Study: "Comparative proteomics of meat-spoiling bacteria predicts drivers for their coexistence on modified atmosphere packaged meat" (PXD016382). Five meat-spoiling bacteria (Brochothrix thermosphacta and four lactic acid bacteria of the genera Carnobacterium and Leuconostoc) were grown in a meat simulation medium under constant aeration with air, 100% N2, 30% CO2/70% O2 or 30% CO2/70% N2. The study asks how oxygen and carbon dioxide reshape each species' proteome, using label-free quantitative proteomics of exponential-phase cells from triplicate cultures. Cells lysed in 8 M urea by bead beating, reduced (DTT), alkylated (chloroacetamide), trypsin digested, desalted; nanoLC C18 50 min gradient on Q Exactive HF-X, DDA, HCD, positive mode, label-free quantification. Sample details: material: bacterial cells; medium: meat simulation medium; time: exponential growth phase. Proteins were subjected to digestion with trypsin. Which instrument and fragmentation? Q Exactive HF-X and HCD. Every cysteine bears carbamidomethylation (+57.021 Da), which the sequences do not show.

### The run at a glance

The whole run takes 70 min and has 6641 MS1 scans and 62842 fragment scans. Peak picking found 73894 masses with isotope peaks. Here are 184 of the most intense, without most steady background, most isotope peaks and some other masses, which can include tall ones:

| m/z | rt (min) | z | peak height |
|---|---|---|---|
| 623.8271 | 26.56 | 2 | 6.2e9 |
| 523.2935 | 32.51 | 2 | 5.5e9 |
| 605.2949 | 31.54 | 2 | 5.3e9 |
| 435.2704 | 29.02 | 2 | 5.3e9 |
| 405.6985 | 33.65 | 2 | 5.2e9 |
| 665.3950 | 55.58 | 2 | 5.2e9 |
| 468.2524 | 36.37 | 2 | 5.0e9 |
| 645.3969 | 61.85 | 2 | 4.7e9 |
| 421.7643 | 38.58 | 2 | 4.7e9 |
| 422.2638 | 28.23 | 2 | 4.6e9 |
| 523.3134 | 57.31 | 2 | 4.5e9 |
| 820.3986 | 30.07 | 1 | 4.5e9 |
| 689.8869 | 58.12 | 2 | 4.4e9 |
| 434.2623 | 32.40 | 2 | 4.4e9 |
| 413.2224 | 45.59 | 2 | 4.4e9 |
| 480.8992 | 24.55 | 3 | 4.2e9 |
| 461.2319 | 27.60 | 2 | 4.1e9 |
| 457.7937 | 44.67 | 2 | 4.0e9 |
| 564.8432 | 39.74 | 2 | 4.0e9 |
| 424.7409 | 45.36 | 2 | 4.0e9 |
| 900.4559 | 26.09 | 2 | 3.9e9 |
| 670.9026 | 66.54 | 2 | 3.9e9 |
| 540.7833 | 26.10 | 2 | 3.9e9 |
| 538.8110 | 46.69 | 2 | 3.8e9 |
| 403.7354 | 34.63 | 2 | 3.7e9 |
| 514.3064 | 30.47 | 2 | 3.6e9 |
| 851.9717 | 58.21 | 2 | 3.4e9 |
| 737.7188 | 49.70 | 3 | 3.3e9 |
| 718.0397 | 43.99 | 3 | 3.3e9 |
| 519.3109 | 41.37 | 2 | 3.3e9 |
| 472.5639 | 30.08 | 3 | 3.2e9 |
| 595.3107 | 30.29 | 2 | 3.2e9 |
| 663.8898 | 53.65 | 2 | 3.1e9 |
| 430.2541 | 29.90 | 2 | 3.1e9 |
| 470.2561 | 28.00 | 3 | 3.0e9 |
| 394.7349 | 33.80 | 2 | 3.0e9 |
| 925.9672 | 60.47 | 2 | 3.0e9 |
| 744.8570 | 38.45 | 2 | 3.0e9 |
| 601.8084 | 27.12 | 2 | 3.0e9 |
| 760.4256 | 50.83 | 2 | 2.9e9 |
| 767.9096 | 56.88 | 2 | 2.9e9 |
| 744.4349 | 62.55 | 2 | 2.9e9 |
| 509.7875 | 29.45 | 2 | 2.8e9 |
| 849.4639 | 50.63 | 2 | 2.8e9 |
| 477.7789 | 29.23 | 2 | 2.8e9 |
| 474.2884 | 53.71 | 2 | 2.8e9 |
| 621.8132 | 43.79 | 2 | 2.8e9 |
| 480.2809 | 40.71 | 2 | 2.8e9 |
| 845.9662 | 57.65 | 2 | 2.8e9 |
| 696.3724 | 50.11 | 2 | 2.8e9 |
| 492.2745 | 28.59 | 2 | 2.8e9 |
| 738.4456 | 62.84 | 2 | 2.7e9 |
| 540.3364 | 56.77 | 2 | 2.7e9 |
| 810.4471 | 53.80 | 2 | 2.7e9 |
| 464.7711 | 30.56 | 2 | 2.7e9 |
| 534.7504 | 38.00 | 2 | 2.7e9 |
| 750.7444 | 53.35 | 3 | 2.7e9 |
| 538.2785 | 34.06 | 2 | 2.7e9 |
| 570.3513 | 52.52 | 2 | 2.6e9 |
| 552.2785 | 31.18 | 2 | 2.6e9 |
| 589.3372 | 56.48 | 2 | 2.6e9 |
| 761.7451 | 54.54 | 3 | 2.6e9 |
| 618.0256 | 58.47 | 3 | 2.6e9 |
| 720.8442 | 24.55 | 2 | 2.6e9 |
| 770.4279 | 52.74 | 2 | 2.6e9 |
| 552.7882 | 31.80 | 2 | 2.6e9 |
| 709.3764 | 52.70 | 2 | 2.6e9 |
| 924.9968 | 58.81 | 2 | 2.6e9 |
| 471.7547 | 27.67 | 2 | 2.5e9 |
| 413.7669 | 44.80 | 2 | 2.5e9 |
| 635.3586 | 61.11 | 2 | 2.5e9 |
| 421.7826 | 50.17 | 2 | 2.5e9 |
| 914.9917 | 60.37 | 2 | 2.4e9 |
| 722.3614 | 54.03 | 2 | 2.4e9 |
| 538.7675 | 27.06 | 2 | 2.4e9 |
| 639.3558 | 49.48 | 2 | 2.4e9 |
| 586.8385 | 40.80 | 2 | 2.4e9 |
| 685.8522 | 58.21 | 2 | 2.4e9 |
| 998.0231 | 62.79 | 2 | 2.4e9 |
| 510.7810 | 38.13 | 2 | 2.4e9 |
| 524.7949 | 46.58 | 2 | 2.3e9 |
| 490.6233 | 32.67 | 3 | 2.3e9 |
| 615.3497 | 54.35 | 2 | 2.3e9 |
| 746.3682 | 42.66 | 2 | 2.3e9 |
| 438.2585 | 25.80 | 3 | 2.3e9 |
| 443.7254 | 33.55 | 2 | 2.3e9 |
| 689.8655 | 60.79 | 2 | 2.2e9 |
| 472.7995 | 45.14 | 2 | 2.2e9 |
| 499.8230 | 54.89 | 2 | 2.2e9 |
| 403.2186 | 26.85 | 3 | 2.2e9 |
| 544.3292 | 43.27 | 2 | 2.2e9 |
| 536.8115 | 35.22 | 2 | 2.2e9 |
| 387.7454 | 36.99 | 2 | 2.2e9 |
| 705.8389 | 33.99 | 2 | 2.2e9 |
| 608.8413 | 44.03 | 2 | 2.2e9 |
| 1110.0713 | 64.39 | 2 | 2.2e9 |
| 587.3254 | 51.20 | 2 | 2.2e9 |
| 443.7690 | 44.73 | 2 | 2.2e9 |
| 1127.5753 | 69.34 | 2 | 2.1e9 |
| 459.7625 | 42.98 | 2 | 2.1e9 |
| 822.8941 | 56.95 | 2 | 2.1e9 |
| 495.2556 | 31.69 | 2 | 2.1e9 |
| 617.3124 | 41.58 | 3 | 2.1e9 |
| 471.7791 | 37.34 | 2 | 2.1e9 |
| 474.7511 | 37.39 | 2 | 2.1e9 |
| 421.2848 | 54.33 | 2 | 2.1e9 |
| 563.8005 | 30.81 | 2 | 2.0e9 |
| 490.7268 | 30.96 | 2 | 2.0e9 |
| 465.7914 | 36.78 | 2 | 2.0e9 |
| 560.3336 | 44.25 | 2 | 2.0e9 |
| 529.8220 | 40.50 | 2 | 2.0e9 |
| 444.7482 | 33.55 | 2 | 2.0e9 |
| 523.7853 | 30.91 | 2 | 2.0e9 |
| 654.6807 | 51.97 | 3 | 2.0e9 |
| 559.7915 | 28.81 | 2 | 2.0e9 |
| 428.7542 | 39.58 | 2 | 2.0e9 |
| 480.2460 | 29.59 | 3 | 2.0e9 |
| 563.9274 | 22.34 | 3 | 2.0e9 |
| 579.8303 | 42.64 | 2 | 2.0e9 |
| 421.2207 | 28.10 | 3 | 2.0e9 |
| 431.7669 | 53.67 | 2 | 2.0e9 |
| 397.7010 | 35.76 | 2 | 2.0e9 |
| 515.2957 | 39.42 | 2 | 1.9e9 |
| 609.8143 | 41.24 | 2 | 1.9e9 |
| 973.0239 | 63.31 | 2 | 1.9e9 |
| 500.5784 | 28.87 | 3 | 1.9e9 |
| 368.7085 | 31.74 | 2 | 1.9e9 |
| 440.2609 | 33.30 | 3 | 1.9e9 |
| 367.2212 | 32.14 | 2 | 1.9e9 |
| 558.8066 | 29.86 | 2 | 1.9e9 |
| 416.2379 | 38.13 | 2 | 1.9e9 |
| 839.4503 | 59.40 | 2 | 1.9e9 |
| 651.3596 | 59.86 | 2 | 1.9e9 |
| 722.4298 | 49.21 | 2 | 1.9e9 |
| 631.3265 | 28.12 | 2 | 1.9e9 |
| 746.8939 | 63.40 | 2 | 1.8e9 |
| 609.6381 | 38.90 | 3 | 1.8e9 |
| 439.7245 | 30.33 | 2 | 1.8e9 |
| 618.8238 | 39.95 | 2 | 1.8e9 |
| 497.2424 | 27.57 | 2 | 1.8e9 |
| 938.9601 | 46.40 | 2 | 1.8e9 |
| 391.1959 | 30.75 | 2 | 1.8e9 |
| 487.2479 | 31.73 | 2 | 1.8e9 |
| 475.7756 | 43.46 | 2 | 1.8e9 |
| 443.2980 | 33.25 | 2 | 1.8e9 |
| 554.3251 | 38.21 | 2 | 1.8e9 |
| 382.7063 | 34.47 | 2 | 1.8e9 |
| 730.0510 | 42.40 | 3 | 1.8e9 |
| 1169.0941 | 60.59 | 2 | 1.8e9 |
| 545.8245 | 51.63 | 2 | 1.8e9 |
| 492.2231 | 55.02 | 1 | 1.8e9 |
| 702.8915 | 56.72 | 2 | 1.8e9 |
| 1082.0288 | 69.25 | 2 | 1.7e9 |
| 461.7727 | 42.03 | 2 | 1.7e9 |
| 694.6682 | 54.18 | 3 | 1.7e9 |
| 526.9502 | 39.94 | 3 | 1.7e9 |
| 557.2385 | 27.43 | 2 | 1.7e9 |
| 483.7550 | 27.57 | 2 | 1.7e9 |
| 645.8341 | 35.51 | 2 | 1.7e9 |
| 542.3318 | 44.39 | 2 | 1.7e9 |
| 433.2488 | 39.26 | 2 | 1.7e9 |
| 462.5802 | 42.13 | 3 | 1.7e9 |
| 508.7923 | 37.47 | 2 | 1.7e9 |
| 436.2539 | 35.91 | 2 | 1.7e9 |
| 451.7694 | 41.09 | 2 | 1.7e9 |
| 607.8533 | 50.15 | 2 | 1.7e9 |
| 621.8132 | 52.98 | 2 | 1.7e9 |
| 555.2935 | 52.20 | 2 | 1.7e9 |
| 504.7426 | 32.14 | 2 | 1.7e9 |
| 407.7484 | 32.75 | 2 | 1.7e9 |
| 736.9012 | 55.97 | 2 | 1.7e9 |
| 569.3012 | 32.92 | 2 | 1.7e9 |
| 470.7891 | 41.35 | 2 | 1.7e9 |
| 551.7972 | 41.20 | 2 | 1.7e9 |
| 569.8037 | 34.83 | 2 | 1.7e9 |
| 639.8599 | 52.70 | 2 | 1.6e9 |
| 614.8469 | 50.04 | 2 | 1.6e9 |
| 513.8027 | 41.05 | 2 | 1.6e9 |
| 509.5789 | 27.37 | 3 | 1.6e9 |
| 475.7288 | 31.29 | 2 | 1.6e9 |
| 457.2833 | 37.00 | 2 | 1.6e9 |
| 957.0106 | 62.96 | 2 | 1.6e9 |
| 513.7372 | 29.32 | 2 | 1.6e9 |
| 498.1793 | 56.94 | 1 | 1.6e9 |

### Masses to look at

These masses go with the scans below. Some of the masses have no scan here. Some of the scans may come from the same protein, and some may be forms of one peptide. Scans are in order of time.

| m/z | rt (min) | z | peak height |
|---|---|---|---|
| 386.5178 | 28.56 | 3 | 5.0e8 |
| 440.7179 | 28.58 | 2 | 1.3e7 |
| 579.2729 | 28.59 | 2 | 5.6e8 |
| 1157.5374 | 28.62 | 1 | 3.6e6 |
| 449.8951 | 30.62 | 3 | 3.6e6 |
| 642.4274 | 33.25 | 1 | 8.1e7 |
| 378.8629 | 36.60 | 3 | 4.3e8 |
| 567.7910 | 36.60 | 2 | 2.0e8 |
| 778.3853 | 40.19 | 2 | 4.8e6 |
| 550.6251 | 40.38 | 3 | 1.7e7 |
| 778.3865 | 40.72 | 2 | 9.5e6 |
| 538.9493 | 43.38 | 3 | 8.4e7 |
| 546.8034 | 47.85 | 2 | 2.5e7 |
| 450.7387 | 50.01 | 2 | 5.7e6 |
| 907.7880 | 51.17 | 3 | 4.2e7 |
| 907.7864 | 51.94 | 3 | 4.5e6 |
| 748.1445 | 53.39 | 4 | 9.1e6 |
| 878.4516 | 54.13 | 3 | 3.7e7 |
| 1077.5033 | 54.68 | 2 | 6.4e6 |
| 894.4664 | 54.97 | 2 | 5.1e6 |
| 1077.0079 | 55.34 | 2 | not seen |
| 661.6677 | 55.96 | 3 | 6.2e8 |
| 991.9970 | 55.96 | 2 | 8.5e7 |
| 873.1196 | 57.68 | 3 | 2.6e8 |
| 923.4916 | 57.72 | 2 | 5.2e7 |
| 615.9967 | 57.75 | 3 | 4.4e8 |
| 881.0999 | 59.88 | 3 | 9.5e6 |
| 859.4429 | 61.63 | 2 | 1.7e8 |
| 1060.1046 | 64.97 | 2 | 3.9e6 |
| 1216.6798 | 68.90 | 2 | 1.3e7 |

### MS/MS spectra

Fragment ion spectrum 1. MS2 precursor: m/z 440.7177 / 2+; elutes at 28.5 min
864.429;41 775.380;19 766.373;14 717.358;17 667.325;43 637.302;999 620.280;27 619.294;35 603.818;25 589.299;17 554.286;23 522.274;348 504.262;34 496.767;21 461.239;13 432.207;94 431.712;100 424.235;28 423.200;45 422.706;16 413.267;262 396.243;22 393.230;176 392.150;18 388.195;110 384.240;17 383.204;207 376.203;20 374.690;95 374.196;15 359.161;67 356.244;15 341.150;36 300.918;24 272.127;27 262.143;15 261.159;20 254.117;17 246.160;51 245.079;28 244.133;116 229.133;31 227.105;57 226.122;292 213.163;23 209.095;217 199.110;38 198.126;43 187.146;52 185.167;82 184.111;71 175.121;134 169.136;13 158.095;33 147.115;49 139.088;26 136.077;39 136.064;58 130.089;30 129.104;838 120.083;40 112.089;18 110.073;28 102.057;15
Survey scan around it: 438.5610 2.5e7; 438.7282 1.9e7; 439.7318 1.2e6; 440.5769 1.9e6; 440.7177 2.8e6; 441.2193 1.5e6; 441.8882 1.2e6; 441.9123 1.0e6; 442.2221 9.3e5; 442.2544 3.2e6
Matched peaks: 175.121 [y1 +R], 246.160 [y2 +A], 393.230 [y3 +F], 522.274 [y4 +E], 637.302 [y5 +D], 383.204 [y6 2+ +K], 244.133 [b2 +DK], 359.161 [b3 +D], 158.095 [y1-NH3], 229.133 [y2-NH3], 376.203 [y3-NH3], 504.262 [y4-H2O], 619.294 [y5-H2O], 620.280 [y5-NH3], 374.196 [y6-H2O 2+], 374.690 [y6-NH3 2+], 226.122 [b2-H2O], 227.105 [b2-NH3], 341.150 [b3-H2O], 431.712 [precursor-H2O 2+], 432.207 [precursor-NH3 2+], 245.079 [DE internal], 392.150 [DEF internal], 102.057 [immonium E], 112.089 [immonium R-NH3], 120.083 [immonium F]
Proposed peptides:
1) DKDEFAR	99%

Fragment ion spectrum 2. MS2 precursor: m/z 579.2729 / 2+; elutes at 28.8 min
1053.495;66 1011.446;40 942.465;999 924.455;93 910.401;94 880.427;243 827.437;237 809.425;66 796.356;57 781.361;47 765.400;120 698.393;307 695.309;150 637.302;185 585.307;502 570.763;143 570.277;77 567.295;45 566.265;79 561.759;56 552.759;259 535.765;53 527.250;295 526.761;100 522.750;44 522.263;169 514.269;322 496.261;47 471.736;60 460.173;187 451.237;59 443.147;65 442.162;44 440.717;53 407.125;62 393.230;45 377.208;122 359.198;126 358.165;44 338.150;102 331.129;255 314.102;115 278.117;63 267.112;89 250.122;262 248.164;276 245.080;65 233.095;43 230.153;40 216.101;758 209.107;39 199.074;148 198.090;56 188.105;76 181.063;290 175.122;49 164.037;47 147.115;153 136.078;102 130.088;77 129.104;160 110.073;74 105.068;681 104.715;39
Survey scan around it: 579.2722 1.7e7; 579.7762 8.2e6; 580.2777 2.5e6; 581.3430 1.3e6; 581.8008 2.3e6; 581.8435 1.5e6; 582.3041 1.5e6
Compared with scan 1, this peptide measures about 277.11 Da heavier. The two peak together, so the shorter may have broken off the longer in the ion source. The peaks in common include that scan's y1, y3 and y5.
Matched peaks: 175.122 [y1 +R], 393.230 [y3 +FA], 637.302 [y5 +DE], 765.400 [y6 +K], 880.427 [y7 +D], 440.717 [y7 2+], 278.117 [b2 +NY], 250.122 [a2], 570.763 [precursor-NH3 2+], 136.078 [immonium Y]
Proposed peptides:
1) NYDKDEFAR	90%

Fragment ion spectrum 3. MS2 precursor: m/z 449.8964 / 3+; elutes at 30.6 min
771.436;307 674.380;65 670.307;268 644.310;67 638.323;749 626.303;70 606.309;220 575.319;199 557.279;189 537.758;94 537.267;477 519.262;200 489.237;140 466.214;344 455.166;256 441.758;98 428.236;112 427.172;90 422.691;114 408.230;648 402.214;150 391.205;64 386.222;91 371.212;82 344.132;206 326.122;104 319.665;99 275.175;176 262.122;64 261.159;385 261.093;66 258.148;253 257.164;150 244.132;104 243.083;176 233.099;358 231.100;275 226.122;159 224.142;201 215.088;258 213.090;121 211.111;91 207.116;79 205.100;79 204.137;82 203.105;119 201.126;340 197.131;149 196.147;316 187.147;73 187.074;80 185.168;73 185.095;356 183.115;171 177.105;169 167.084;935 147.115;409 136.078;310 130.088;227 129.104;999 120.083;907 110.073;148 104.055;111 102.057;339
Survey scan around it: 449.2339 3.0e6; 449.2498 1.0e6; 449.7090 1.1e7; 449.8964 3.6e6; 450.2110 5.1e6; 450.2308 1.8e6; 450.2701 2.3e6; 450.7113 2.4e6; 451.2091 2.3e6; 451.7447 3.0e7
Matched peaks: nothing assigned
Proposed peptides: none found

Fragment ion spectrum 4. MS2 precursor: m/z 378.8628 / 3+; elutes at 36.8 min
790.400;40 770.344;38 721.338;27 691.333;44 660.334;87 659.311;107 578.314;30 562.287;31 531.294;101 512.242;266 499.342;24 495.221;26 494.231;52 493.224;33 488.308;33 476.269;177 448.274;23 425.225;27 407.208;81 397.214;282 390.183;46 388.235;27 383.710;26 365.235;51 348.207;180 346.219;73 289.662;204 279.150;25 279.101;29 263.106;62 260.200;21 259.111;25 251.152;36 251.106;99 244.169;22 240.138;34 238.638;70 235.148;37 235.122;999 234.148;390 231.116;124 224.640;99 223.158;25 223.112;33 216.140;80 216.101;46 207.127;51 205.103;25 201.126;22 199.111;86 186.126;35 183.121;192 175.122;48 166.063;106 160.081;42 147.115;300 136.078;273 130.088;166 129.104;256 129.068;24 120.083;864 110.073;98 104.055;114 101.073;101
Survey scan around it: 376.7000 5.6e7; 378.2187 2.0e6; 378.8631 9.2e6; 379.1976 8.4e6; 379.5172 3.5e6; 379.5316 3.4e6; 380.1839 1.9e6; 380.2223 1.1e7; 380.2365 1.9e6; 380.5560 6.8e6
Matched peaks: 147.115 [y1 +K], 234.148 [y2 +S], 397.214 [y3 +Y], 199.111 [y3 2+], 512.242 [y4 +D], 659.311 [y5 +F], 235.122 [b2 +PH], 348.207 [b3 +I], 476.269 [b4 +Q], 238.638 [b4 2+], 129.104 [y1-H2O], 130.088 [y1-NH3], 216.140 [y2-H2O], 494.231 [y4-H2O], 770.344 [y6-NH3], 721.338 [b6-NH3], 207.127 [a2], 448.274 [a4], 223.112 [YS-CO internal], 223.158 [HI-CO internal], 251.106 [YS internal], 251.152 [HI internal], 263.106 [FD internal], 279.101 [DY internal], 101.073 [immonium Q], 110.073 [immonium H], 120.083 [immonium F], 136.078 [immonium Y]
Proposed peptides:
1) PHIQFDYSK	99%

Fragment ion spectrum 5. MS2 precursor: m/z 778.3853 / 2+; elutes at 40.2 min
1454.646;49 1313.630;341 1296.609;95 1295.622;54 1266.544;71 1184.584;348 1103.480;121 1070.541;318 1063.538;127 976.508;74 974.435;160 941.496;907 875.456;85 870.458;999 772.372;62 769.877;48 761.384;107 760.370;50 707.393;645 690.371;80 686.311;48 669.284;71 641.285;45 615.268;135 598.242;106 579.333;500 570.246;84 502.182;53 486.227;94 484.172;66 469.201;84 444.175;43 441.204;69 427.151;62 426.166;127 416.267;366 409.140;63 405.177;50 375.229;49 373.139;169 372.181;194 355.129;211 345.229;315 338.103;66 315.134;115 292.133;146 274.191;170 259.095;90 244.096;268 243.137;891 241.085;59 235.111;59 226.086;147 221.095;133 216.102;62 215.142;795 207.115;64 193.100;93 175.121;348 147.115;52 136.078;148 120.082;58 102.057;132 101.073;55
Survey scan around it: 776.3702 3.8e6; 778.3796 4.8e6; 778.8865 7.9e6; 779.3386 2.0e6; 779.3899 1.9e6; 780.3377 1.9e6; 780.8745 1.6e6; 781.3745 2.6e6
Matched peaks: 175.121 [y1 +R], 274.191 [y2 +V], 345.229 [y3 +A], 416.267 [y4 +A], 579.333 [y5 +Y], 707.393 [y6 +Q], 870.458 [y7 +Y], 941.496 [y8 +A], 1070.541 [y9 +E], 1184.584 [y10 +N], 1313.630 [y11 +E], 243.137 [b2 +LE], 372.181 [b3 +E], 486.227 [b4 +N], 615.268 [b5 +E], 686.311 [b6 +A], 690.371 [y6-NH3], 1295.622 [y11-H2O], 1296.609 [y11-NH3], 469.201 [b4-NH3], 598.242 [b5-NH3], 669.284 [b6-NH3], 215.142 [a2], 769.877 [precursor-NH3 2+], 207.115 [AY-CO internal], 216.102 [EN-CO internal], 226.086 [EN-H2O internal], 235.111 [AY internal], 241.085 [EE-H2O internal], 244.096 [EN internal], 259.095 [EE internal], 292.133 [YQ internal], 315.134 [NEA internal], 355.129 [EEN-H2O internal], 373.139 [EEN internal], 502.182 [EENE internal], 101.073 [immonium Q], 102.057 [immonium E], 136.078 [immonium Y]
Proposed peptides:
1) LEENEAYQYAAVR	99%

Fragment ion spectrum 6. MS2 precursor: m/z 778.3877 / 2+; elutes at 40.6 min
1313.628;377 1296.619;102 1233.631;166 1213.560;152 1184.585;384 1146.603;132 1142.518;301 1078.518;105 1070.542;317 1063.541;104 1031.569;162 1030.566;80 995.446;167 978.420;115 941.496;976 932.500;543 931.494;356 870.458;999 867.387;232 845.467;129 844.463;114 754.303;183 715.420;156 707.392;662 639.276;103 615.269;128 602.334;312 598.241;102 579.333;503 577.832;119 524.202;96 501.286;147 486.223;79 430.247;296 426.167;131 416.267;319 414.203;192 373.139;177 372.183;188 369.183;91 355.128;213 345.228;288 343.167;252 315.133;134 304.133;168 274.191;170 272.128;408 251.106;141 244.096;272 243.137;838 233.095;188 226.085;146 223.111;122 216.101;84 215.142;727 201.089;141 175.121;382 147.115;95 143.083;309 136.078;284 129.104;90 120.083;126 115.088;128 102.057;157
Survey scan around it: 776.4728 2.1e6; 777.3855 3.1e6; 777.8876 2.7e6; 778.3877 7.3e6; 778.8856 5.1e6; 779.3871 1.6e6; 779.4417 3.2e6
Same precursor as scan 5 and at about the same time. The peaks in common include scan 5's y4, y5, y6, y7, y8, y9, y10 and y11.
Matched peaks: 175.121 [y1 +R], 274.191 [y2 +V], 345.228 [y3 +A], 416.267 [y4 +A], 579.333 [y5 +Y], 707.392 [y6 +Q], 870.458 [y7 +Y], 941.496 [y8 +A], 1070.542 [y9 +E], 1184.585 [y10 +N], 1313.628 [y11 +E], 243.137 [b2 +LE], 372.183 [b3 +E], 486.223 [b4 +N], 615.269 [b5 +E], 598.241 [b5-NH3], 215.142 [a2], 115.088 [AA-CO internal], 143.083 [AA internal], 201.089 [EA internal], 216.101 [EN-CO internal], 226.085 [EN-H2O internal], 244.096 [EN internal], 315.133 [NEA internal], 355.128 [EEN-H2O internal], 373.139 [EEN internal], 102.057 [immonium E], 136.078 [immonium Y]
Proposed peptides:
1) LEENEAYQYAAVR	99%
Another precursor seems to contribute: YSASDVSEITAPSAR (2+), giving 251.106 [b2], 430.247 [y4], 501.286 [y5], 524.202 [b5], 602.334 [y6], 715.420 [y7], 844.463 [y8], 931.494 [y9], 1030.566 [y10]

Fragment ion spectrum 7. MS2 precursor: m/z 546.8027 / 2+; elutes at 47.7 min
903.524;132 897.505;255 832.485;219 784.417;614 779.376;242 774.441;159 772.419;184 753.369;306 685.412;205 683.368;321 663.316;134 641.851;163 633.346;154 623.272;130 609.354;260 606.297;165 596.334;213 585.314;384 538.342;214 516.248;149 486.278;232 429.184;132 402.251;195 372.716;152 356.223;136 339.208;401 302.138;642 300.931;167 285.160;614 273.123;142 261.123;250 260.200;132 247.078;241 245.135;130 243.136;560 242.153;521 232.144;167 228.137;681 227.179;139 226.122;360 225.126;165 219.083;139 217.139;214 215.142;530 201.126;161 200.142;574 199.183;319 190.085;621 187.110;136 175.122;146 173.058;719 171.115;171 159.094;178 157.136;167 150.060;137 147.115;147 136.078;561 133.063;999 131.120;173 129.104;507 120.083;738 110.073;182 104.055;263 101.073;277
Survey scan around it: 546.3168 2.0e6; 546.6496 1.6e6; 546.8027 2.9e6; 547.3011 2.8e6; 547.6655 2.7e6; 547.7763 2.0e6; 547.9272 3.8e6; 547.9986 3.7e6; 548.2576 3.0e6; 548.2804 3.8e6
Matched peaks: 133.063 [y1 +N], 190.085 [y2 +G], 261.123 [y3 +A], 200.142 [b2 +KA], 538.342 [b5 +PQI], 685.412 [b6 +F], 832.485 [b7 +F], 903.524 [b8 +A], 173.058 [y2-NH3], 779.376 [y7-NH3], 339.208 [PQI internal], 486.278 [PQIF internal], 633.346 [PQIFF internal], 101.073 [immonium Q], 120.083 [immonium F]
Proposed peptides:
1) KAPQIFFAGN	99%

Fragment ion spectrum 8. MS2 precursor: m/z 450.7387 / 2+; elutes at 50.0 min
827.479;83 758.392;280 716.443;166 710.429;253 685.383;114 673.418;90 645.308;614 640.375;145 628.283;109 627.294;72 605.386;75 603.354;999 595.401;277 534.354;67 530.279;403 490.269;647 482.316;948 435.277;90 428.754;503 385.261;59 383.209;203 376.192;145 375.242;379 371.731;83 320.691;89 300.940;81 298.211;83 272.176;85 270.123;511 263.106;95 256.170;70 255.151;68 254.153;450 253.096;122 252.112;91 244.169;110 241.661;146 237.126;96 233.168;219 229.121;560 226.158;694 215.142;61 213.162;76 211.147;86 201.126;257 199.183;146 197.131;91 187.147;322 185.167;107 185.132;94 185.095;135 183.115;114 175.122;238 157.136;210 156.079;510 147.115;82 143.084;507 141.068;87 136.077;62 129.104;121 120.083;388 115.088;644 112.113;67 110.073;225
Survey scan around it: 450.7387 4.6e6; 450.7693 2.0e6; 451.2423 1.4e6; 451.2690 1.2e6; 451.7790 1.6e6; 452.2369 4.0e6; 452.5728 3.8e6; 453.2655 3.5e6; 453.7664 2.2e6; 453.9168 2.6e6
Matched peaks: 156.079 [y1 +H], 270.123 [y2 +N], 383.209 [y3 +L], 530.279 [y4 +F], 645.308 [y5 +D], 758.392 [y6 +L], 143.084 [b2 +AA], 256.170 [b3 +L], 252.112 [y2-H2O], 253.096 [y2-NH3], 627.294 [y5-H2O], 628.283 [y5-NH3], 115.088 [a2], 376.192 [LDF internal], 110.073 [immonium H], 120.083 [immonium F]
Proposed peptides:
1) AALDFLNH	99%

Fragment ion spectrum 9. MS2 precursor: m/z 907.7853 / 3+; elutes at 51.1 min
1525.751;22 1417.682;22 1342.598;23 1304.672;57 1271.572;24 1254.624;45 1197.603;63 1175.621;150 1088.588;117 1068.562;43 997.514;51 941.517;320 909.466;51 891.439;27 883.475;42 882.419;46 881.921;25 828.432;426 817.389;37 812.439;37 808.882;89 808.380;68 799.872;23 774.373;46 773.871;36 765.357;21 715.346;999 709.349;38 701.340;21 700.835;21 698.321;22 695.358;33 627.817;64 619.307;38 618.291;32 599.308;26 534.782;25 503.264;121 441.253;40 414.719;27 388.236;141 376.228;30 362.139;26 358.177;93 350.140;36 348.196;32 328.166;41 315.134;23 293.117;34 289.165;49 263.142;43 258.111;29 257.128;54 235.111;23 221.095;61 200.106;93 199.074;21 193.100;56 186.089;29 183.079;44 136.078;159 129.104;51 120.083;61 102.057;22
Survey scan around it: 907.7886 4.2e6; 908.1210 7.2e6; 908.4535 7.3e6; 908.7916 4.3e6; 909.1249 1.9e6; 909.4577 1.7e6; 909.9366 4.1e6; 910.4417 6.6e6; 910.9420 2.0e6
Matched peaks: 289.165 [y3 +GGR], 388.236 [y4 +V], 503.264 [y5 +D], 618.291 [y6 +D], 715.346 [y7 +P], 358.177 [y7 2+], 828.432 [y8 +I], 414.719 [y8 2+], 941.517 [y9 +I], 1088.588 [y10 +F], 1175.621 [y11 +S], 1304.672 [y12 +E], 200.106 [b2 +AQ], 257.128 [b3 +G], 328.166 [b4 +A], 441.253 [b5 +L], 812.439 [b8 +KNE], 883.475 [b9 +A], 997.514 [b10 +N], 1068.562 [b11 +A], 534.782 [b11 2+], 1197.603 [b12 +E], 599.308 [b12 2+], 1254.624 [b13 +G], 627.817 [b13 2+], 1417.682 [b14 +Y], 709.349 [b14 2+], 773.871 [b15 2+ +E], 817.389 [b16 2+ +S], 698.321 [y7-NH3], 183.079 [b2-NH3], 619.307 [b13-NH3 2+], 700.835 [b14-NH3 2+], 765.357 [b15-NH3 2+], 808.380 [b16-H2O 2+], 808.882 [b16-NH3 2+], 881.921 [b17-H2O 2+], 186.089 [QG internal], 193.100 [GY-CO internal], 221.095 [GY internal], 235.111 [SF internal], 258.111 [AEG internal], 293.117 [YE internal], 315.134 [NEA internal], 348.196 [SFI internal], 350.140 [EGY internal], 102.057 [immonium E], 120.083 [immonium F], 136.078 [immonium Y], 701.340 [b14-NH3 2+ M+1], 774.373 [b15 2+ M+1], 882.419 [b17-H2O 2+ M+1]
Proposed peptides:
1) AQGALKNEANAEGYESFIIPDDVGGR	99%

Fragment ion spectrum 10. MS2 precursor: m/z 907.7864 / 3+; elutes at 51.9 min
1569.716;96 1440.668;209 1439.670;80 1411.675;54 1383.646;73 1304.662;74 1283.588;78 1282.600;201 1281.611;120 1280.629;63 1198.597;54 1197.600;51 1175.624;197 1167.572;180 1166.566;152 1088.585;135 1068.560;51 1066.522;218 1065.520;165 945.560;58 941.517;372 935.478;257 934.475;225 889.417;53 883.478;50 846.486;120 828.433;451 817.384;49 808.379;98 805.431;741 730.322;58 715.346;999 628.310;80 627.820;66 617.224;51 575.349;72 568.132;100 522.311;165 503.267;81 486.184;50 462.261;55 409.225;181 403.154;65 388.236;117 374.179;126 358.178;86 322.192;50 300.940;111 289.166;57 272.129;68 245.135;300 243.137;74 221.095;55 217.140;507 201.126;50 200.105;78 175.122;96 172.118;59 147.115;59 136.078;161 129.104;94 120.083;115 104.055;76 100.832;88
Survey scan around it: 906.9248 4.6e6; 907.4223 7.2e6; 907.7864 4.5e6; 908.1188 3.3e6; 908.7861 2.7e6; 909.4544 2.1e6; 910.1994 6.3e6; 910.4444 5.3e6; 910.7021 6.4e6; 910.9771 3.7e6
The same precursor as scan 9. Shared peaks include scan 9's y5, y7, y7 2+, y8, y9, y10, y11 and y12.
Matched peaks: 175.122 [y1 +R], 289.166 [y3 +GG], 388.236 [y4 +V], 503.267 [y5 +D], 715.346 [y7 +PD], 358.178 [y7 2+], 828.433 [y8 +I], 941.517 [y9 +I], 1088.585 [y10 +F], 1175.624 [y11 +S], 1304.662 [y12 +E], 200.105 [b2 +AQ], 883.478 [b9], 1068.560 [b11 +NA], 1197.600 [b12 +E], 627.820 [b13 2+ +G], 817.384 [b16 2+ +YES], 1167.572 [b22 2+], 462.261 [y9-H2O 2+], 808.379 [b16-H2O 2+], 272.129 [DVG internal], 120.083 [immonium F], 136.078 [immonium Y], 1198.597 [b12 M+1]
Proposed peptides:
1) AQGALKNEANAEGYESFIIPDDVGGR	99%

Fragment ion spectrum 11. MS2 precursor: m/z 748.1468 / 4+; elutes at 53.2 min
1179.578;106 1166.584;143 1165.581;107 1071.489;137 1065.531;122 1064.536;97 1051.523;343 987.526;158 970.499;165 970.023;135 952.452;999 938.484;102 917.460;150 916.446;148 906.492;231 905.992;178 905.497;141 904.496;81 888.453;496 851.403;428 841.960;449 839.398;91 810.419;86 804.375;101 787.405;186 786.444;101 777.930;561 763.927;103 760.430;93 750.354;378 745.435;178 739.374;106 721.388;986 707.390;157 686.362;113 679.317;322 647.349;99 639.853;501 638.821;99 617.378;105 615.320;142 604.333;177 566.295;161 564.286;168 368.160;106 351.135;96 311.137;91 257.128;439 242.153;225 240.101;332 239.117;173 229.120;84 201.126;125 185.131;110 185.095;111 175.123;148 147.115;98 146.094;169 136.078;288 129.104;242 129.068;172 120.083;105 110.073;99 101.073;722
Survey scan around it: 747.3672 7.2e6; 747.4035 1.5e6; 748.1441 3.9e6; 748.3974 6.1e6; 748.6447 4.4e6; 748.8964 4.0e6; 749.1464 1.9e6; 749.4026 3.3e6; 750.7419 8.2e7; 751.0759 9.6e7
Matched peaks: 175.123 [y1 +R], 564.286 [y4 +EM[+15.9949]L], 679.317 [y5 +D], 750.354 [y6 +A], 851.403 [y7 +T], 952.452 [y8 +T], 1051.523 [y9 +V], 1179.578 [y10 +Q], 229.120 [b2 +ID], 617.378 [b5 +KFL], 745.435 [b6 +Q], 604.333 [b10 2+], 639.853 [b11 2+ +A], 721.388 [b12 2+ +Y], 777.930 [b13 2+ +L], 841.960 [b14 2+ +Q], 905.992 [b15 2+ +Q], 970.023 [b16 2+ +Q], 615.320 [y5-CH4SO], 787.405 [y7-CH4SO], 888.453 [y8-CH4SO], 987.526 [y9-CH4SO], 1065.531 [y18-H2O 2+], 201.126 [a2], 242.153 [LQ internal], 257.128 [QQ internal], 101.073 [immonium Q], 110.073 [immonium H], 120.083 [immonium F], 136.078 [immonium Y], 906.492 [b15 2+ M+1]
Proposed peptides:
1) IDKFLQPHEVAYLQQQVTTADEM[+15.9949]LR	99%

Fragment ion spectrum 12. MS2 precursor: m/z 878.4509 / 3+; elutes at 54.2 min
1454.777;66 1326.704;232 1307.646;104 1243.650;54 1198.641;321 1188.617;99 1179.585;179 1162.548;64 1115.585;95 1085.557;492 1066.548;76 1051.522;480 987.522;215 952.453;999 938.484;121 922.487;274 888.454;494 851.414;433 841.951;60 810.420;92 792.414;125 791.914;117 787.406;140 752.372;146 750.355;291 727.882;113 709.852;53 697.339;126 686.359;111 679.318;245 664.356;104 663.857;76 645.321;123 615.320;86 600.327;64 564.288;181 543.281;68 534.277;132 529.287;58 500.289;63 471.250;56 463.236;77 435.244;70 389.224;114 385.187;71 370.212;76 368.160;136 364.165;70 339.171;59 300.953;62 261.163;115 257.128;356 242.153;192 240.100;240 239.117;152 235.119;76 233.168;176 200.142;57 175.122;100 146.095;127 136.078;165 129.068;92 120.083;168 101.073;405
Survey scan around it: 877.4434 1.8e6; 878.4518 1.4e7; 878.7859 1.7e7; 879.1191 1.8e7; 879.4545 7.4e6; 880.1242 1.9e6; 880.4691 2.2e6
Compared with scan 11, this peptide measures about 356.23 Da lighter. The peaks in common include that scan's y1, y4, y5, y6, y8, y9 and y10. Moved by the same mass, divided by the ion's charge: that scan's b12 2+ to 543.281 (b9 2+ here), b14 2+ to 663.857 (b11 2+ here), b15 2+ to 727.882 (b12 2+ here), b16 2+ to 791.914 (b13 2+ here).
Matched peaks: 175.122 [y1 +R], 435.244 [y3 +M[+15.9949]L], 564.288 [y4 +E], 679.318 [y5 +D], 750.355 [y6 +A], 952.453 [y8 +TT], 1051.522 [y9 +V], 1179.585 [y10 +Q], 1307.646 [y11 +Q], 261.163 [b2 +FL], 389.224 [b3 +Q], 922.487 [b8], 1085.557 [b9 +Y], 543.281 [b9 2+], 1198.641 [b10 +L], 1326.704 [b11 +Q], 663.857 [b11 2+], 727.882 [b12 2+ +Q], 791.914 [b13 2+ +Q], 500.289 [y4-CH4SO], 615.320 [y5-CH4SO], 686.359 [y6-CH4SO], 787.406 [y7-CH4SO], 888.454 [y8-CH4SO], 987.522 [y9-CH4SO], 1115.585 [y10-CH4SO], 1162.548 [y10-NH3], 1243.650 [y11-CH4SO], 645.321 [y11-H2O 2+], 534.277 [b9-H2O 2+], 233.168 [a2], 242.153 [LQ internal], 257.128 [QQ internal], 364.165 [PHE internal], 370.212 [LQQ internal], 385.187 [QQQ internal], 463.236 [PHEV internal], 697.339 [PHEVAY internal], 101.073 [immonium Q], 120.083 [immonium F], 136.078 [immonium Y], 664.356 [b11 2+ M+1], 792.414 [b13 2+ M+1]
Proposed peptides:
1) FLQPHEVAYLQQQVTTADEM[+15.9949]LR	99%

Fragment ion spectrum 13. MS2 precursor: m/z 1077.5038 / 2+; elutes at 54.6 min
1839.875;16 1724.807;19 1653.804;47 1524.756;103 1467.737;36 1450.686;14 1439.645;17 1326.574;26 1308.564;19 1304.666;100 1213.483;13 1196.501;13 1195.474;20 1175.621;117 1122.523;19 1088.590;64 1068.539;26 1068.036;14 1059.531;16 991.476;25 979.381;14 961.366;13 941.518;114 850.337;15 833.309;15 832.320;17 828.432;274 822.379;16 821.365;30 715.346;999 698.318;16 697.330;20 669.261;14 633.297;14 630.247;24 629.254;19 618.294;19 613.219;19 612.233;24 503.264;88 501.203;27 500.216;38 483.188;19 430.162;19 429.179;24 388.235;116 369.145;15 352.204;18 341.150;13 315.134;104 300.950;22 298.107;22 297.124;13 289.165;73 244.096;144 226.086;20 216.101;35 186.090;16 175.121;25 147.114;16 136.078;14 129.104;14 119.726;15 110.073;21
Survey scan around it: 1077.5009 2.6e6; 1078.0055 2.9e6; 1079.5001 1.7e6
Compared with scan 9, this peptide measures about 567.34 Da lighter. Recurring here: scan 9's y5, y6, y7, y8, y9, y10, y11 and y12. Shifted by that mass: that scan's b10 to 430.162 (b4 here), b12 to 630.247 (b6 here), b14 to 850.337 (b8 here).
Matched peaks: 175.121 [y1 +R], 289.165 [y3 +GG], 388.235 [y4 +V], 503.264 [y5 +D], 618.294 [y6 +D], 715.346 [y7 +P], 828.432 [y8 +I], 941.518 [y9 +I], 1088.590 [y10 +F], 1175.621 [y11 +S], 1304.666 [y12 +E], 1467.737 [y13 +Y], 1524.756 [y14 +G], 1653.804 [y15 +E], 1839.875 [y17 +N[+0.9840]A], 244.096 [b2 +NE], 315.134 [b3 +A], 430.162 [b4 +N[+0.9840]], 501.203 [b5 +A], 630.247 [b6 +E], 850.337 [b8 +GY], 979.381 [b9 +E], 1213.483 [b11 +SF], 1326.574 [b12 +I], 1439.645 [b13 +I], 697.330 [y7-H2O], 698.318 [y7-NH3], 226.086 [b2-H2O], 297.124 [b3-H2O], 298.107 [b3-NH3], 483.188 [b5-H2O], 612.233 [b6-H2O], 613.219 [b6-NH3], 669.261 [b7-H2O], 832.320 [b8-H2O], 833.309 [b8-NH3], 961.366 [b9-H2O], 1195.474 [b11-H2O], 1308.564 [b12-H2O], 216.101 [a2], 136.078 [immonium Y]
Proposed peptides:
1) NEAN[+0.9840]AEGYESFIIPDDVGGR	98%

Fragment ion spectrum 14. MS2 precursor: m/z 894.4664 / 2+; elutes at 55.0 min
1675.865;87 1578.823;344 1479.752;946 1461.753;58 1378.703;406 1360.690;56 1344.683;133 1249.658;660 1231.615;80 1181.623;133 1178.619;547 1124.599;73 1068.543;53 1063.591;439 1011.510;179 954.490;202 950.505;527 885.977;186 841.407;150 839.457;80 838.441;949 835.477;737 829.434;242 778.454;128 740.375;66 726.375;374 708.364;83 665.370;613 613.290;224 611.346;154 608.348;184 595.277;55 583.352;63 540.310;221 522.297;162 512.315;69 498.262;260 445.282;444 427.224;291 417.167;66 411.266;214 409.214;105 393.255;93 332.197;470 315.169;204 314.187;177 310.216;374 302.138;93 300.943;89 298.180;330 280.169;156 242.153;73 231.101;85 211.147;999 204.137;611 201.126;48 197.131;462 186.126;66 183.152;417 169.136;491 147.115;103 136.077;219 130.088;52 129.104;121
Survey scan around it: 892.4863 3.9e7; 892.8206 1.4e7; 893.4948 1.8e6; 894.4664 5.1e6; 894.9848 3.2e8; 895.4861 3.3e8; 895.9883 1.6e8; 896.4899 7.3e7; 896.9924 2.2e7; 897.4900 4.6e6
Matched peaks: nothing assigned
Proposed peptides: unidentified

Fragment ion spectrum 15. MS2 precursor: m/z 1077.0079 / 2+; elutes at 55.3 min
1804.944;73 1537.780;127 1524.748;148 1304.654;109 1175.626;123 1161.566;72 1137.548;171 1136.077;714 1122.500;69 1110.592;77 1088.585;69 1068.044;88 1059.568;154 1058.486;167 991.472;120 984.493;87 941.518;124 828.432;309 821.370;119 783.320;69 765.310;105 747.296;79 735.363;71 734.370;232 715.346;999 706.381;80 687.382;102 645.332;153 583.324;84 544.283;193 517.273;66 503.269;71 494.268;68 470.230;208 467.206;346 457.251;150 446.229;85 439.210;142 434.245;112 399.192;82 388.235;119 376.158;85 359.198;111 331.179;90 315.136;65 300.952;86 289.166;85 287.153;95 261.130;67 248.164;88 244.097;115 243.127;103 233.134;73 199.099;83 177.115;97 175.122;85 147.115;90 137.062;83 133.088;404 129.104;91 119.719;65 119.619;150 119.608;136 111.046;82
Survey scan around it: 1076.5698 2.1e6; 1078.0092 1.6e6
Relative to scan 13, this peptide measures about 0.99 Da lighter. Shared peaks include that scan's y5, y7, y8, y9, y10, y11, y12 and y14.
Matched peaks: 175.122 [y1 +R], 289.166 [y3 +GG], 388.235 [y4 +V], 503.269 [y5 +D], 715.346 [y7 +PD], 828.432 [y8 +I], 941.518 [y9 +I], 1088.585 [y10 +F], 1175.626 [y11 +S], 1304.654 [y12 +E], 734.370 [y13 2+ +Y], 1524.748 [y14 +G], 244.097 [b2 +NE], 315.136 [b3 +A]
Proposed peptides:
1) NEANAEGYESFIIPDDVGGR	99%
Another precursor seems to contribute: M[+15.9949]IDVNNFENMQIGLASPDK (2+), giving 147.115 [y1], 261.130 [b2], 359.198 [y3], 376.158 [b3], 446.229 [y4], 1059.568 [y10]

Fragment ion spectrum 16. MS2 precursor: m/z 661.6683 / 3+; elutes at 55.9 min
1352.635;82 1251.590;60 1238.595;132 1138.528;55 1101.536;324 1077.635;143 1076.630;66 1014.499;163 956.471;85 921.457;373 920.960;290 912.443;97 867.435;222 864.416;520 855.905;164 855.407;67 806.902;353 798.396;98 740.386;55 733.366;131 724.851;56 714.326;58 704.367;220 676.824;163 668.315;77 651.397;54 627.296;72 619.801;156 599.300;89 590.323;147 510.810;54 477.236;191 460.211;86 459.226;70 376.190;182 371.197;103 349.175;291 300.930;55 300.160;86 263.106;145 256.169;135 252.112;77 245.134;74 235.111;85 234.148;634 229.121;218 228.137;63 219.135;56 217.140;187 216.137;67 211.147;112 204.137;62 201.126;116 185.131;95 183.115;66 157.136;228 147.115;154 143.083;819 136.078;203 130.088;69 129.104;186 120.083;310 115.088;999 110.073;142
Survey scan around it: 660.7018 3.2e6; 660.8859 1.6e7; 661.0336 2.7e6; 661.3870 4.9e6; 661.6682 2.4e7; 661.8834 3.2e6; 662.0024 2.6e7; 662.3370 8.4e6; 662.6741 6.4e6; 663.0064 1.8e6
Compared with scan 8, this peptide measures about 1082.52 Da heavier. Shared peaks include scan 8's b2 and b3. Shifted by that mass: scan 8's y1 to 1238.595 (y10 here), y2 to 1352.635 (y11 here).
Matched peaks: 147.115 [y1 +K], 234.148 [y2 +S], 349.175 [y3 +D], 477.236 [y4 +Q], 590.323 [y5 +L], 704.367 [y6 +N], 867.435 [y7 +Y], 1014.499 [y8 +F], 1101.536 [y9 +S], 1238.595 [y10 +H], 619.801 [y10 2+], 1352.635 [y11 +N], 676.824 [y11 2+], 733.366 [y12 2+ +L], 806.902 [y13 2+ +F], 864.416 [y14 2+ +D], 920.960 [y15 2+ +L], 956.471 [y16 2+ +A], 143.083 [b2 +AA], 256.169 [b3 +L], 371.197 [b4 +D], 129.104 [y1-H2O], 130.088 [y1-NH3], 216.137 [y2-H2O], 459.226 [y4-H2O], 460.211 [y4-NH3], 668.315 [y11-NH3 2+], 724.851 [y12-NH3 2+], 798.396 [y13-NH3 2+], 855.407 [y14-H2O 2+], 855.905 [y14-NH3 2+], 912.443 [y15-NH3 2+], 115.088 [a2], 157.136 [AL-CO internal], 185.131 [AL internal], 201.126 [LD-CO internal], 228.137 [LN internal], 229.121 [LD internal], 235.111 [SF internal], 252.112 [NH internal], 263.106 [DF internal], 300.160 [ALD internal], 376.190 [LDF internal], 110.073 [immonium H], 120.083 [immonium F], 136.078 [immonium Y], 921.457 [y15 2+ M+1]
Proposed peptides:
1) AALDFLNHSFYNLQDSK	99%

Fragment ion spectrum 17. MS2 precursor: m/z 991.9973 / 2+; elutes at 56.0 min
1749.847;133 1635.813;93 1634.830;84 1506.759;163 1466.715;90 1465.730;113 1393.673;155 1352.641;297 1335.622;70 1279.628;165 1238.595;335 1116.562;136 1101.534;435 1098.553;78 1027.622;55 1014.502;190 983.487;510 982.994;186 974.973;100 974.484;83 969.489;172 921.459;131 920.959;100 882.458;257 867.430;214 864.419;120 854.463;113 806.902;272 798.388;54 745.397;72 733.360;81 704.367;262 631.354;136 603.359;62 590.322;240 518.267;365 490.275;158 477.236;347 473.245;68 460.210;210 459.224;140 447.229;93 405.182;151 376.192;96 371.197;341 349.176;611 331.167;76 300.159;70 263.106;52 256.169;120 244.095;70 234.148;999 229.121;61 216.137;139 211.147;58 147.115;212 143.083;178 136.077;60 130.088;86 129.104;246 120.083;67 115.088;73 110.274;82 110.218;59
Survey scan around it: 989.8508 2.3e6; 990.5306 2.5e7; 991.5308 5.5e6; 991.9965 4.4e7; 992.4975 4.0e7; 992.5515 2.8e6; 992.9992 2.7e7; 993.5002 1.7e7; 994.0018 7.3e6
The same neutral mass as scan 16, at another charge and at about the same time. Recurring here: scan 16's y8, y9, y10, y11, y12 2+, y13 2+, y14 2+ and y15 2+.
Matched peaks: 147.115 [y1 +K], 234.148 [y2 +S], 349.176 [y3 +D], 477.236 [y4 +Q], 590.322 [y5 +L], 704.367 [y6 +N], 867.430 [y7 +Y], 1014.502 [y8 +F], 1101.534 [y9 +S], 1238.595 [y10 +H], 1352.641 [y11 +N], 1465.730 [y12 +L], 733.360 [y12 2+], 806.902 [y13 2+ +F], 864.419 [y14 2+ +D], 920.959 [y15 2+ +L], 143.083 [b2 +AA], 256.169 [b3 +L], 371.197 [b4 +D], 518.267 [b5 +F], 631.354 [b6 +L], 745.397 [b7 +N], 882.458 [b8 +H], 969.489 [b9 +S], 1116.562 [b10 +F], 1279.628 [b11 +Y], 1393.673 [b12 +N], 1506.759 [b13 +L], 1634.830 [b14 +Q], 1749.847 [b15 +D], 129.104 [y1-H2O], 130.088 [y1-NH3], 216.137 [y2-H2O], 331.167 [y3-H2O], 459.224 [y4-H2O], 460.210 [y4-NH3], 1335.622 [y11-NH3], 798.388 [y13-NH3 2+], 1098.553 [b10-H2O], 115.088 [a2], 490.275 [a5], 603.359 [a6], 854.463 [a8], 982.994 [precursor-H2O 2+], 983.487 [precursor-NH3 2+], 229.121 [LD internal], 244.095 [QD internal], 263.106 [DF internal], 300.159 [ALD internal], 376.192 [LDF internal], 447.229 [ALDF internal], 120.083 [immonium F], 136.077 [immonium Y], 921.459 [y15 2+ M+1]
Proposed peptides:
1) AALDFLNHSFYNLQDSK	99%

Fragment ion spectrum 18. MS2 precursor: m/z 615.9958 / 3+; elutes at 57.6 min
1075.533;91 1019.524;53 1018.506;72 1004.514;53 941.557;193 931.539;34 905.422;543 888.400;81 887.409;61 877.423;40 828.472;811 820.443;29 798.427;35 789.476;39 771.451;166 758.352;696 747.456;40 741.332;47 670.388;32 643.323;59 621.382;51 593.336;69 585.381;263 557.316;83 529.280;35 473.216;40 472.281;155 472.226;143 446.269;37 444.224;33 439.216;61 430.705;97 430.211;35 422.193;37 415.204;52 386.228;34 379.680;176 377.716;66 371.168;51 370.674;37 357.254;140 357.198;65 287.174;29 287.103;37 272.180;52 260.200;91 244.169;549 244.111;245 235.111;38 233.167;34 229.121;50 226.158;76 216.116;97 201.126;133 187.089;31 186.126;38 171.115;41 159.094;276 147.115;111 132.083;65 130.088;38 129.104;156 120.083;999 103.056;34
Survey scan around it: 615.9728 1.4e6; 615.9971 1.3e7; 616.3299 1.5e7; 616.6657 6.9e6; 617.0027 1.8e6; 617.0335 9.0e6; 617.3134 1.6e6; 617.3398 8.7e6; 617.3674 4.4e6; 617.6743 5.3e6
Matched peaks: 147.115 [y1 +K], 244.169 [y2 +P], 357.254 [y3 +L], 472.281 [y4 +D], 771.451 [y6 +WI], 386.228 [y6 2+], 828.472 [y7 +G], 941.557 [y8 +L], 186.126 [b2 +KG], 287.174 [b3 +T], 529.280 [b6 +GQG], 643.323 [b7 +N], 758.352 [b8 +D], 379.680 [b8 2+], 905.422 [b9 +F], 1018.506 [b10 +L], 1075.533 [b11 +G], 129.104 [y1-H2O], 130.088 [y1-NH3], 226.158 [y2-H2O], 377.716 [y6-NH3 2+], 741.332 [b8-NH3], 370.674 [b8-H2O 2+], 371.168 [b8-NH3 2+], 887.409 [b9-H2O], 888.400 [b9-NH3], 877.423 [a9], 171.115 [LG internal], 201.126 [ID-CO internal], 216.116 [GW-CO internal], 229.121 [ID internal], 244.111 [GW internal], 287.103 [GND internal], 357.198 [LGW internal], 415.204 [WID internal], 472.226 [GWID internal], 120.083 [immonium F], 159.094 [immonium W]
Proposed peptides:
1) KGTGQGNDFLGWIDLPK	99%

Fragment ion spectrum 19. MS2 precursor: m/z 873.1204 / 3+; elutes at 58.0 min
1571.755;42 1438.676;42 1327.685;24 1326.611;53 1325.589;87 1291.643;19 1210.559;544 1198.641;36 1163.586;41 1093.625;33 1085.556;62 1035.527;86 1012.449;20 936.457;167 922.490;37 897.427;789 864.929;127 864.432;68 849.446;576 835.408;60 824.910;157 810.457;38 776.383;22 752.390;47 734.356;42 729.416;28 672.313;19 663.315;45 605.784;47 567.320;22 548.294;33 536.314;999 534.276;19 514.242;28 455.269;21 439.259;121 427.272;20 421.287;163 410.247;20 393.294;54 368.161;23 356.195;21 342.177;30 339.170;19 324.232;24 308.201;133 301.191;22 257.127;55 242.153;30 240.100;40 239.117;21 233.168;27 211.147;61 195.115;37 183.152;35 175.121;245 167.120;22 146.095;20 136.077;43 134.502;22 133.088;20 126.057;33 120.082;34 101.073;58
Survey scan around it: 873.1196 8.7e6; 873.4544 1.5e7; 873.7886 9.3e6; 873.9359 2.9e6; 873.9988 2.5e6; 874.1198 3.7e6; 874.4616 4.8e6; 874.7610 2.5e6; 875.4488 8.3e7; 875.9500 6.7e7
Compared with scan 12, the neutral mass is about 15.99 Da lighter. The peaks in common include that scan's b8, b9, b10 and y1. Shifted by that mass: that scan's y4 to 548.294, y5 to 663.315, y6 to 734.356, y8 to 936.457, y9 to 1035.527.
Matched peaks: 175.121 [y1 +R], 548.294 [y4 +EML], 663.315 [y5 +D], 734.356 [y6 +A], 835.408 [y7 +T], 936.457 [y8 +T], 1035.527 [y9 +V], 1163.586 [y10 +Q], 1291.643 [y11 +Q], 922.490 [b8], 1085.556 [b9 +Y], 1198.641 [b10 +L], 534.276 [b9-H2O 2+], 233.168 [a2], 101.073 [immonium Q], 120.082 [immonium F], 136.077 [immonium Y]
Proposed peptides:
1) FLQPHEVAYLQQQVTTADEMLR	99%

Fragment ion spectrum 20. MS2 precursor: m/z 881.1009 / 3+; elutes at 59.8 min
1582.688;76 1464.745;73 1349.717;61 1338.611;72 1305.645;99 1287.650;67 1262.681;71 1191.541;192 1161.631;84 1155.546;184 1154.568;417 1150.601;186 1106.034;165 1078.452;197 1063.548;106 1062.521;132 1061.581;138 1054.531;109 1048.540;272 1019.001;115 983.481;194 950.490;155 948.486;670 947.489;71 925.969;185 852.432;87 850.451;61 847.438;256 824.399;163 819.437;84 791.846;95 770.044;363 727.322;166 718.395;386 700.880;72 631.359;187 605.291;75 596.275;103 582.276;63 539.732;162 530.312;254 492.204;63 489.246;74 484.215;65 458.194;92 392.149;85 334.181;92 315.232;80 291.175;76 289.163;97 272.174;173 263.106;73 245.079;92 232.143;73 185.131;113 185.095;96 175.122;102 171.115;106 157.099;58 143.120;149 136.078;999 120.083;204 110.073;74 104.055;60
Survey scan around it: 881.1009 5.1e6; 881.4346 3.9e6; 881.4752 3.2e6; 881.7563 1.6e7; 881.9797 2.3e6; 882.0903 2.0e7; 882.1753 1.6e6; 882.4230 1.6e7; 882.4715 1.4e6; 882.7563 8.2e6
Matched peaks: 175.122 [y1 +R], 232.143 [y2 +G], 489.246 [y4 +QE], 950.490 [y8], 1150.601 [y10 +SL], 700.880 [y12 2+ +LH], 852.432 [y15 2+ +STD], 925.969 [y16 2+ +F], 983.481 [y17 2+ +N[+0.9840]], 1019.001 [y18 2+ +A], 1062.521 [y19 2+ +S], 1106.034 [y20 2+ +S], 1154.568 [y21 2+ +P], 770.044 [y21 3+], 824.399 [y22 3+ +Y], 171.115 [b2 +GI], 334.181 [b3 +Y], 143.120 [a2], 458.194 [PSSAN[+0.9840] internal], 110.073 [immonium H], 120.083 [immonium F], 136.078 [immonium Y]
Proposed peptides:
1) GIYPSSAN[+0.9840]FSTDLHSLGQYIQEGR	99%

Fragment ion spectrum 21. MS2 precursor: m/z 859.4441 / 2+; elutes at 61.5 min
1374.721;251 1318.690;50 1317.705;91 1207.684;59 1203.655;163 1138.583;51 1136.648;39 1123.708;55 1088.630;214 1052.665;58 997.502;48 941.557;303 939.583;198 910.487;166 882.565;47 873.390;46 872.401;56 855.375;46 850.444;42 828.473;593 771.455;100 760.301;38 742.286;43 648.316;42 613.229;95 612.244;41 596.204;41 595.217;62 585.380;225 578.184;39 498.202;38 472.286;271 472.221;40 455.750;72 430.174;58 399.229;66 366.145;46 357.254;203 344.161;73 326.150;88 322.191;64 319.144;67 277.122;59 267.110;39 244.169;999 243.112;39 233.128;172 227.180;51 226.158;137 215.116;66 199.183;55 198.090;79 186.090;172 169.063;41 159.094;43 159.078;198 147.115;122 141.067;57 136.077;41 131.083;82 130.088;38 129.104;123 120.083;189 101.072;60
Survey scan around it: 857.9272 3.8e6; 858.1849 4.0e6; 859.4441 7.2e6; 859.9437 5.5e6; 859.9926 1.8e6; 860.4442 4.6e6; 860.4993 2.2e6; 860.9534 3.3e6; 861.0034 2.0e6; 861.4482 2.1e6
Compared with scan 18, the neutral mass is about 128.09 Da lighter. Recurring here: that scan's y1, y2, y3, y4, y6, y7 and y8. Moved by the same mass: scan 18's b3 to 159.078 (b2 here).
Matched peaks: 147.115 [y1 +K], 244.169 [y2 +P], 357.254 [y3 +L], 472.286 [y4 +D], 771.455 [y6 +WI], 828.473 [y7 +G], 941.557 [y8 +L], 1088.630 [y9 +F], 1203.655 [y10 +D], 1317.705 [y11 +N], 1374.721 [y12 +G], 159.078 [b2 +GT], 344.161 [b4 +GQ], 129.104 [y1-H2O], 130.088 [y1-NH3], 226.158 [y2-H2O], 141.067 [b2-H2O], 198.090 [b3-H2O], 326.150 [b4-H2O], 498.202 [b6-NH3], 612.244 [b7-H2O], 613.229 [b7-NH3], 760.301 [b8-NH3], 872.401 [b9-H2O], 873.390 [b9-NH3], 131.083 [a2], 850.444 [precursor-H2O 2+], 186.090 [GQ internal], 243.112 [GQG internal], 101.072 [immonium Q], 120.083 [immonium F], 159.094 [immonium W]
Proposed peptides:
1) GTGQGNDFLGWIDLPK	99%

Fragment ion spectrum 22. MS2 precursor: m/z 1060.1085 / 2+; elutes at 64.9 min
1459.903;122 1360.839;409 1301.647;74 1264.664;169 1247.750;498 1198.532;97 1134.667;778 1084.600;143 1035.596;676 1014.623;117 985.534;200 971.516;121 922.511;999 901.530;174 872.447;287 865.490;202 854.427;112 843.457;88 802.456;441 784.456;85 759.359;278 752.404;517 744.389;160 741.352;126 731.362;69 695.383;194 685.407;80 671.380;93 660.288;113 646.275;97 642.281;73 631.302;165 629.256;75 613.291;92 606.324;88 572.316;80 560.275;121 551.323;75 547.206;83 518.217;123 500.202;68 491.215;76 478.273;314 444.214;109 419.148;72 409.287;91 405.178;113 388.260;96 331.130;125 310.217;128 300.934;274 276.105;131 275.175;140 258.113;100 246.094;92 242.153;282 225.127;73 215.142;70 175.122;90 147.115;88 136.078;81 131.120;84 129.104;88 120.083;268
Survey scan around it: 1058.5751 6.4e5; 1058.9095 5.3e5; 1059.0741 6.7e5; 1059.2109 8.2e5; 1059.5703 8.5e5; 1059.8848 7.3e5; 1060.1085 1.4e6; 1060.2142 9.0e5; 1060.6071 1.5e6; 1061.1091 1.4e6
Matched peaks: 147.115 [y1 +K], 275.175 [y3 +GA], 388.260 [y4 +L], 551.323 [y5 +Y], 695.383 [y7 +GS], 752.404 [y8 +G], 865.490 [y9 +I], 922.511 [y10 +G], 1035.596 [y11 +I], 1134.667 [y12 +V], 1247.750 [y13 +I], 1360.839 [y14 +L], 1459.903 [y15 +V], 242.153 [b2 +IQ], 444.214 [b4 +SD], 660.288 [b6 +SE], 759.359 [b7 +V], 872.447 [b8 +L], 985.534 [b9 +I], 1084.600 [b10 +V], 129.104 [y1-H2O], 225.127 [b2-NH3], 642.281 [b6-H2O], 741.352 [b7-H2O], 854.427 [b8-H2O], 731.362 [a7], 331.130 [QSD internal], 419.148 [SDSE internal], 136.078 [immonium Y]
Proposed peptides:
1) IQSDSEVLIVIGIGGSYLGAK	90%

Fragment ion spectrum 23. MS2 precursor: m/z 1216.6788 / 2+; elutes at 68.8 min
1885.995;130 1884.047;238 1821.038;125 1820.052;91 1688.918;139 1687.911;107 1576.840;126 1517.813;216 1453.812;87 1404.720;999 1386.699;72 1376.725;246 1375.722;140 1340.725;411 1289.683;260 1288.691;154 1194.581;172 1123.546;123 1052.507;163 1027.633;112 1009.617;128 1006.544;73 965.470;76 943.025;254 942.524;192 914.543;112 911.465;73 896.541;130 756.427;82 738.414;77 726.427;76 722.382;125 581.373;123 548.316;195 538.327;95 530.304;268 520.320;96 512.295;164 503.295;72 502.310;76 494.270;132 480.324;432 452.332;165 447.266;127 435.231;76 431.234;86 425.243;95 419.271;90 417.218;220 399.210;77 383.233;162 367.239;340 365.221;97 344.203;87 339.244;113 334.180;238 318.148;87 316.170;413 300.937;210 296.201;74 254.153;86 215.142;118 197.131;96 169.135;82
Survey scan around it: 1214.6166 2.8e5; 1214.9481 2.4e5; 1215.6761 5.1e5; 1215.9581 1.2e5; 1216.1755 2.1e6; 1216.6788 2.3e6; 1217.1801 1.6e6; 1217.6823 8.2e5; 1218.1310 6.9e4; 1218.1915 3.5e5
Matched peaks: 494.270 [y4], 722.382 [y6 +ID], 965.470 [y9 +GAD], 1052.507 [y10 +S], 1123.546 [y11 +A], 1194.581 [y12 +A], 1404.720 [y14 +PI], 1517.813 [y15 +L], 1687.911 [y17 +GL], 1884.047 [y19 +PV], 942.524 [y19 2+], 334.180 [b3 +FSV], 447.266 [b4 +L], 548.316 [b5 +T], 914.543 [b9], 1027.633 [b10 +L], 1340.725 [y14-CH4SO], 1386.699 [y14-H2O], 1453.812 [y15-CH4SO], 1820.052 [y19-CH4SO], 316.170 [b3-H2O], 530.304 [b5-H2O], 726.427 [b7-H2O], 896.541 [b9-H2O], 1009.617 [b10-H2O], 419.271 [a4], 520.320 [a5], 169.135 [PV-CO internal], 197.131 [PV internal], 215.142 [LT internal], 254.153 [PVG internal], 367.239 [PVGL internal], 480.324 [PVGLL internal], 943.025 [y19 2+ M+1], 1688.918 [y17 M+1]
Proposed peptides:
1) FSVLTPVGLLPIAASGADIDSLM[+15.9949]K at M+1	99%

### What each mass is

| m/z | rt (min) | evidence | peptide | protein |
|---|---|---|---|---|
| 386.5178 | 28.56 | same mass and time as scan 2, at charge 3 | NYDKDEFAR | pgi |
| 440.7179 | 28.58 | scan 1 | DKDEFAR | pgi |
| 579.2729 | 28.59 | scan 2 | NYDKDEFAR | pgi |
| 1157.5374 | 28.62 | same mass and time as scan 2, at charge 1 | NYDKDEFAR | pgi |
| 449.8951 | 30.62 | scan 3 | unknown | - |
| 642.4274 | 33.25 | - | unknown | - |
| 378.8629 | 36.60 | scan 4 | PHIQFDYSK | pgi |
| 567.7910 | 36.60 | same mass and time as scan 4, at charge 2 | PHIQFDYSK | pgi |
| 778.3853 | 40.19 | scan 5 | LEENEAYQYAAVR | pgi |
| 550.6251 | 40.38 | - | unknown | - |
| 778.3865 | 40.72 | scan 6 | LEENEAYQYAAVR | pgi |
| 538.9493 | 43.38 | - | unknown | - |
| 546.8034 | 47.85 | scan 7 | KAPQIFFAGN | pgi |
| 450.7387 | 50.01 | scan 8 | AALDFLNH | pgi |
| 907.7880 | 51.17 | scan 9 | AQGALKNEANAEGYESFIIPDDVGGR | pgi |
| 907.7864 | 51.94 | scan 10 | AQGALKNEANAEGYESFIIPDDVGGR | pgi |
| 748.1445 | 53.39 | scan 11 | IDKFLQPHEVAYLQQQVTTADEM[+15.9949]LR | pgi |
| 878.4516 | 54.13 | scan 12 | FLQPHEVAYLQQQVTTADEM[+15.9949]LR | pgi |
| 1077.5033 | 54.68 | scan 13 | NEAN[+0.9840]AEGYESFIIPDDVGGR | pgi |
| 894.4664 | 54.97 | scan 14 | unknown | - |
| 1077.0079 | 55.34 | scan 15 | NEANAEGYESFIIPDDVGGR | pgi |
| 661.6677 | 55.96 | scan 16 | AALDFLNHSFYNLQDSK | pgi |
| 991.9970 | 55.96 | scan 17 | AALDFLNHSFYNLQDSK | pgi |
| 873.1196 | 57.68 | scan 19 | FLQPHEVAYLQQQVTTADEMLR | pgi |
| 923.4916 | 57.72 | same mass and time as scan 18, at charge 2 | KGTGQGNDFLGWIDLPK | pgi |
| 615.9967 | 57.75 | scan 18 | KGTGQGNDFLGWIDLPK | pgi |
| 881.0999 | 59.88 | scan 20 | GIYPSSAN[+0.9840]FSTDLHSLGQYIQEGR | pgi |
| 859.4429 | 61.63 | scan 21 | GTGQGNDFLGWIDLPK | pgi |
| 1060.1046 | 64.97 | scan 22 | IQSDSEVLIVIGIGGSYLGAK | pgi |
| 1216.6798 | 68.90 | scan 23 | FSVLTPVGLLPIAASGADIDSLM[+15.9949]K at M+1 | pgi |

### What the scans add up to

- Scans 1, 2, 4, 5, 6, 7, 8, 9, 10, 11, 12, 13, 15, 16, 17, 18, 19, 20, 21, 22 and 23: 16 peptides of Glucose-6-phosphate isomerase (pgi, A0AAW9K0W1). These scans cover residues 2-61, 69-106, 109-118, 182-231, 245-257 and 298-321 of its 448 residues.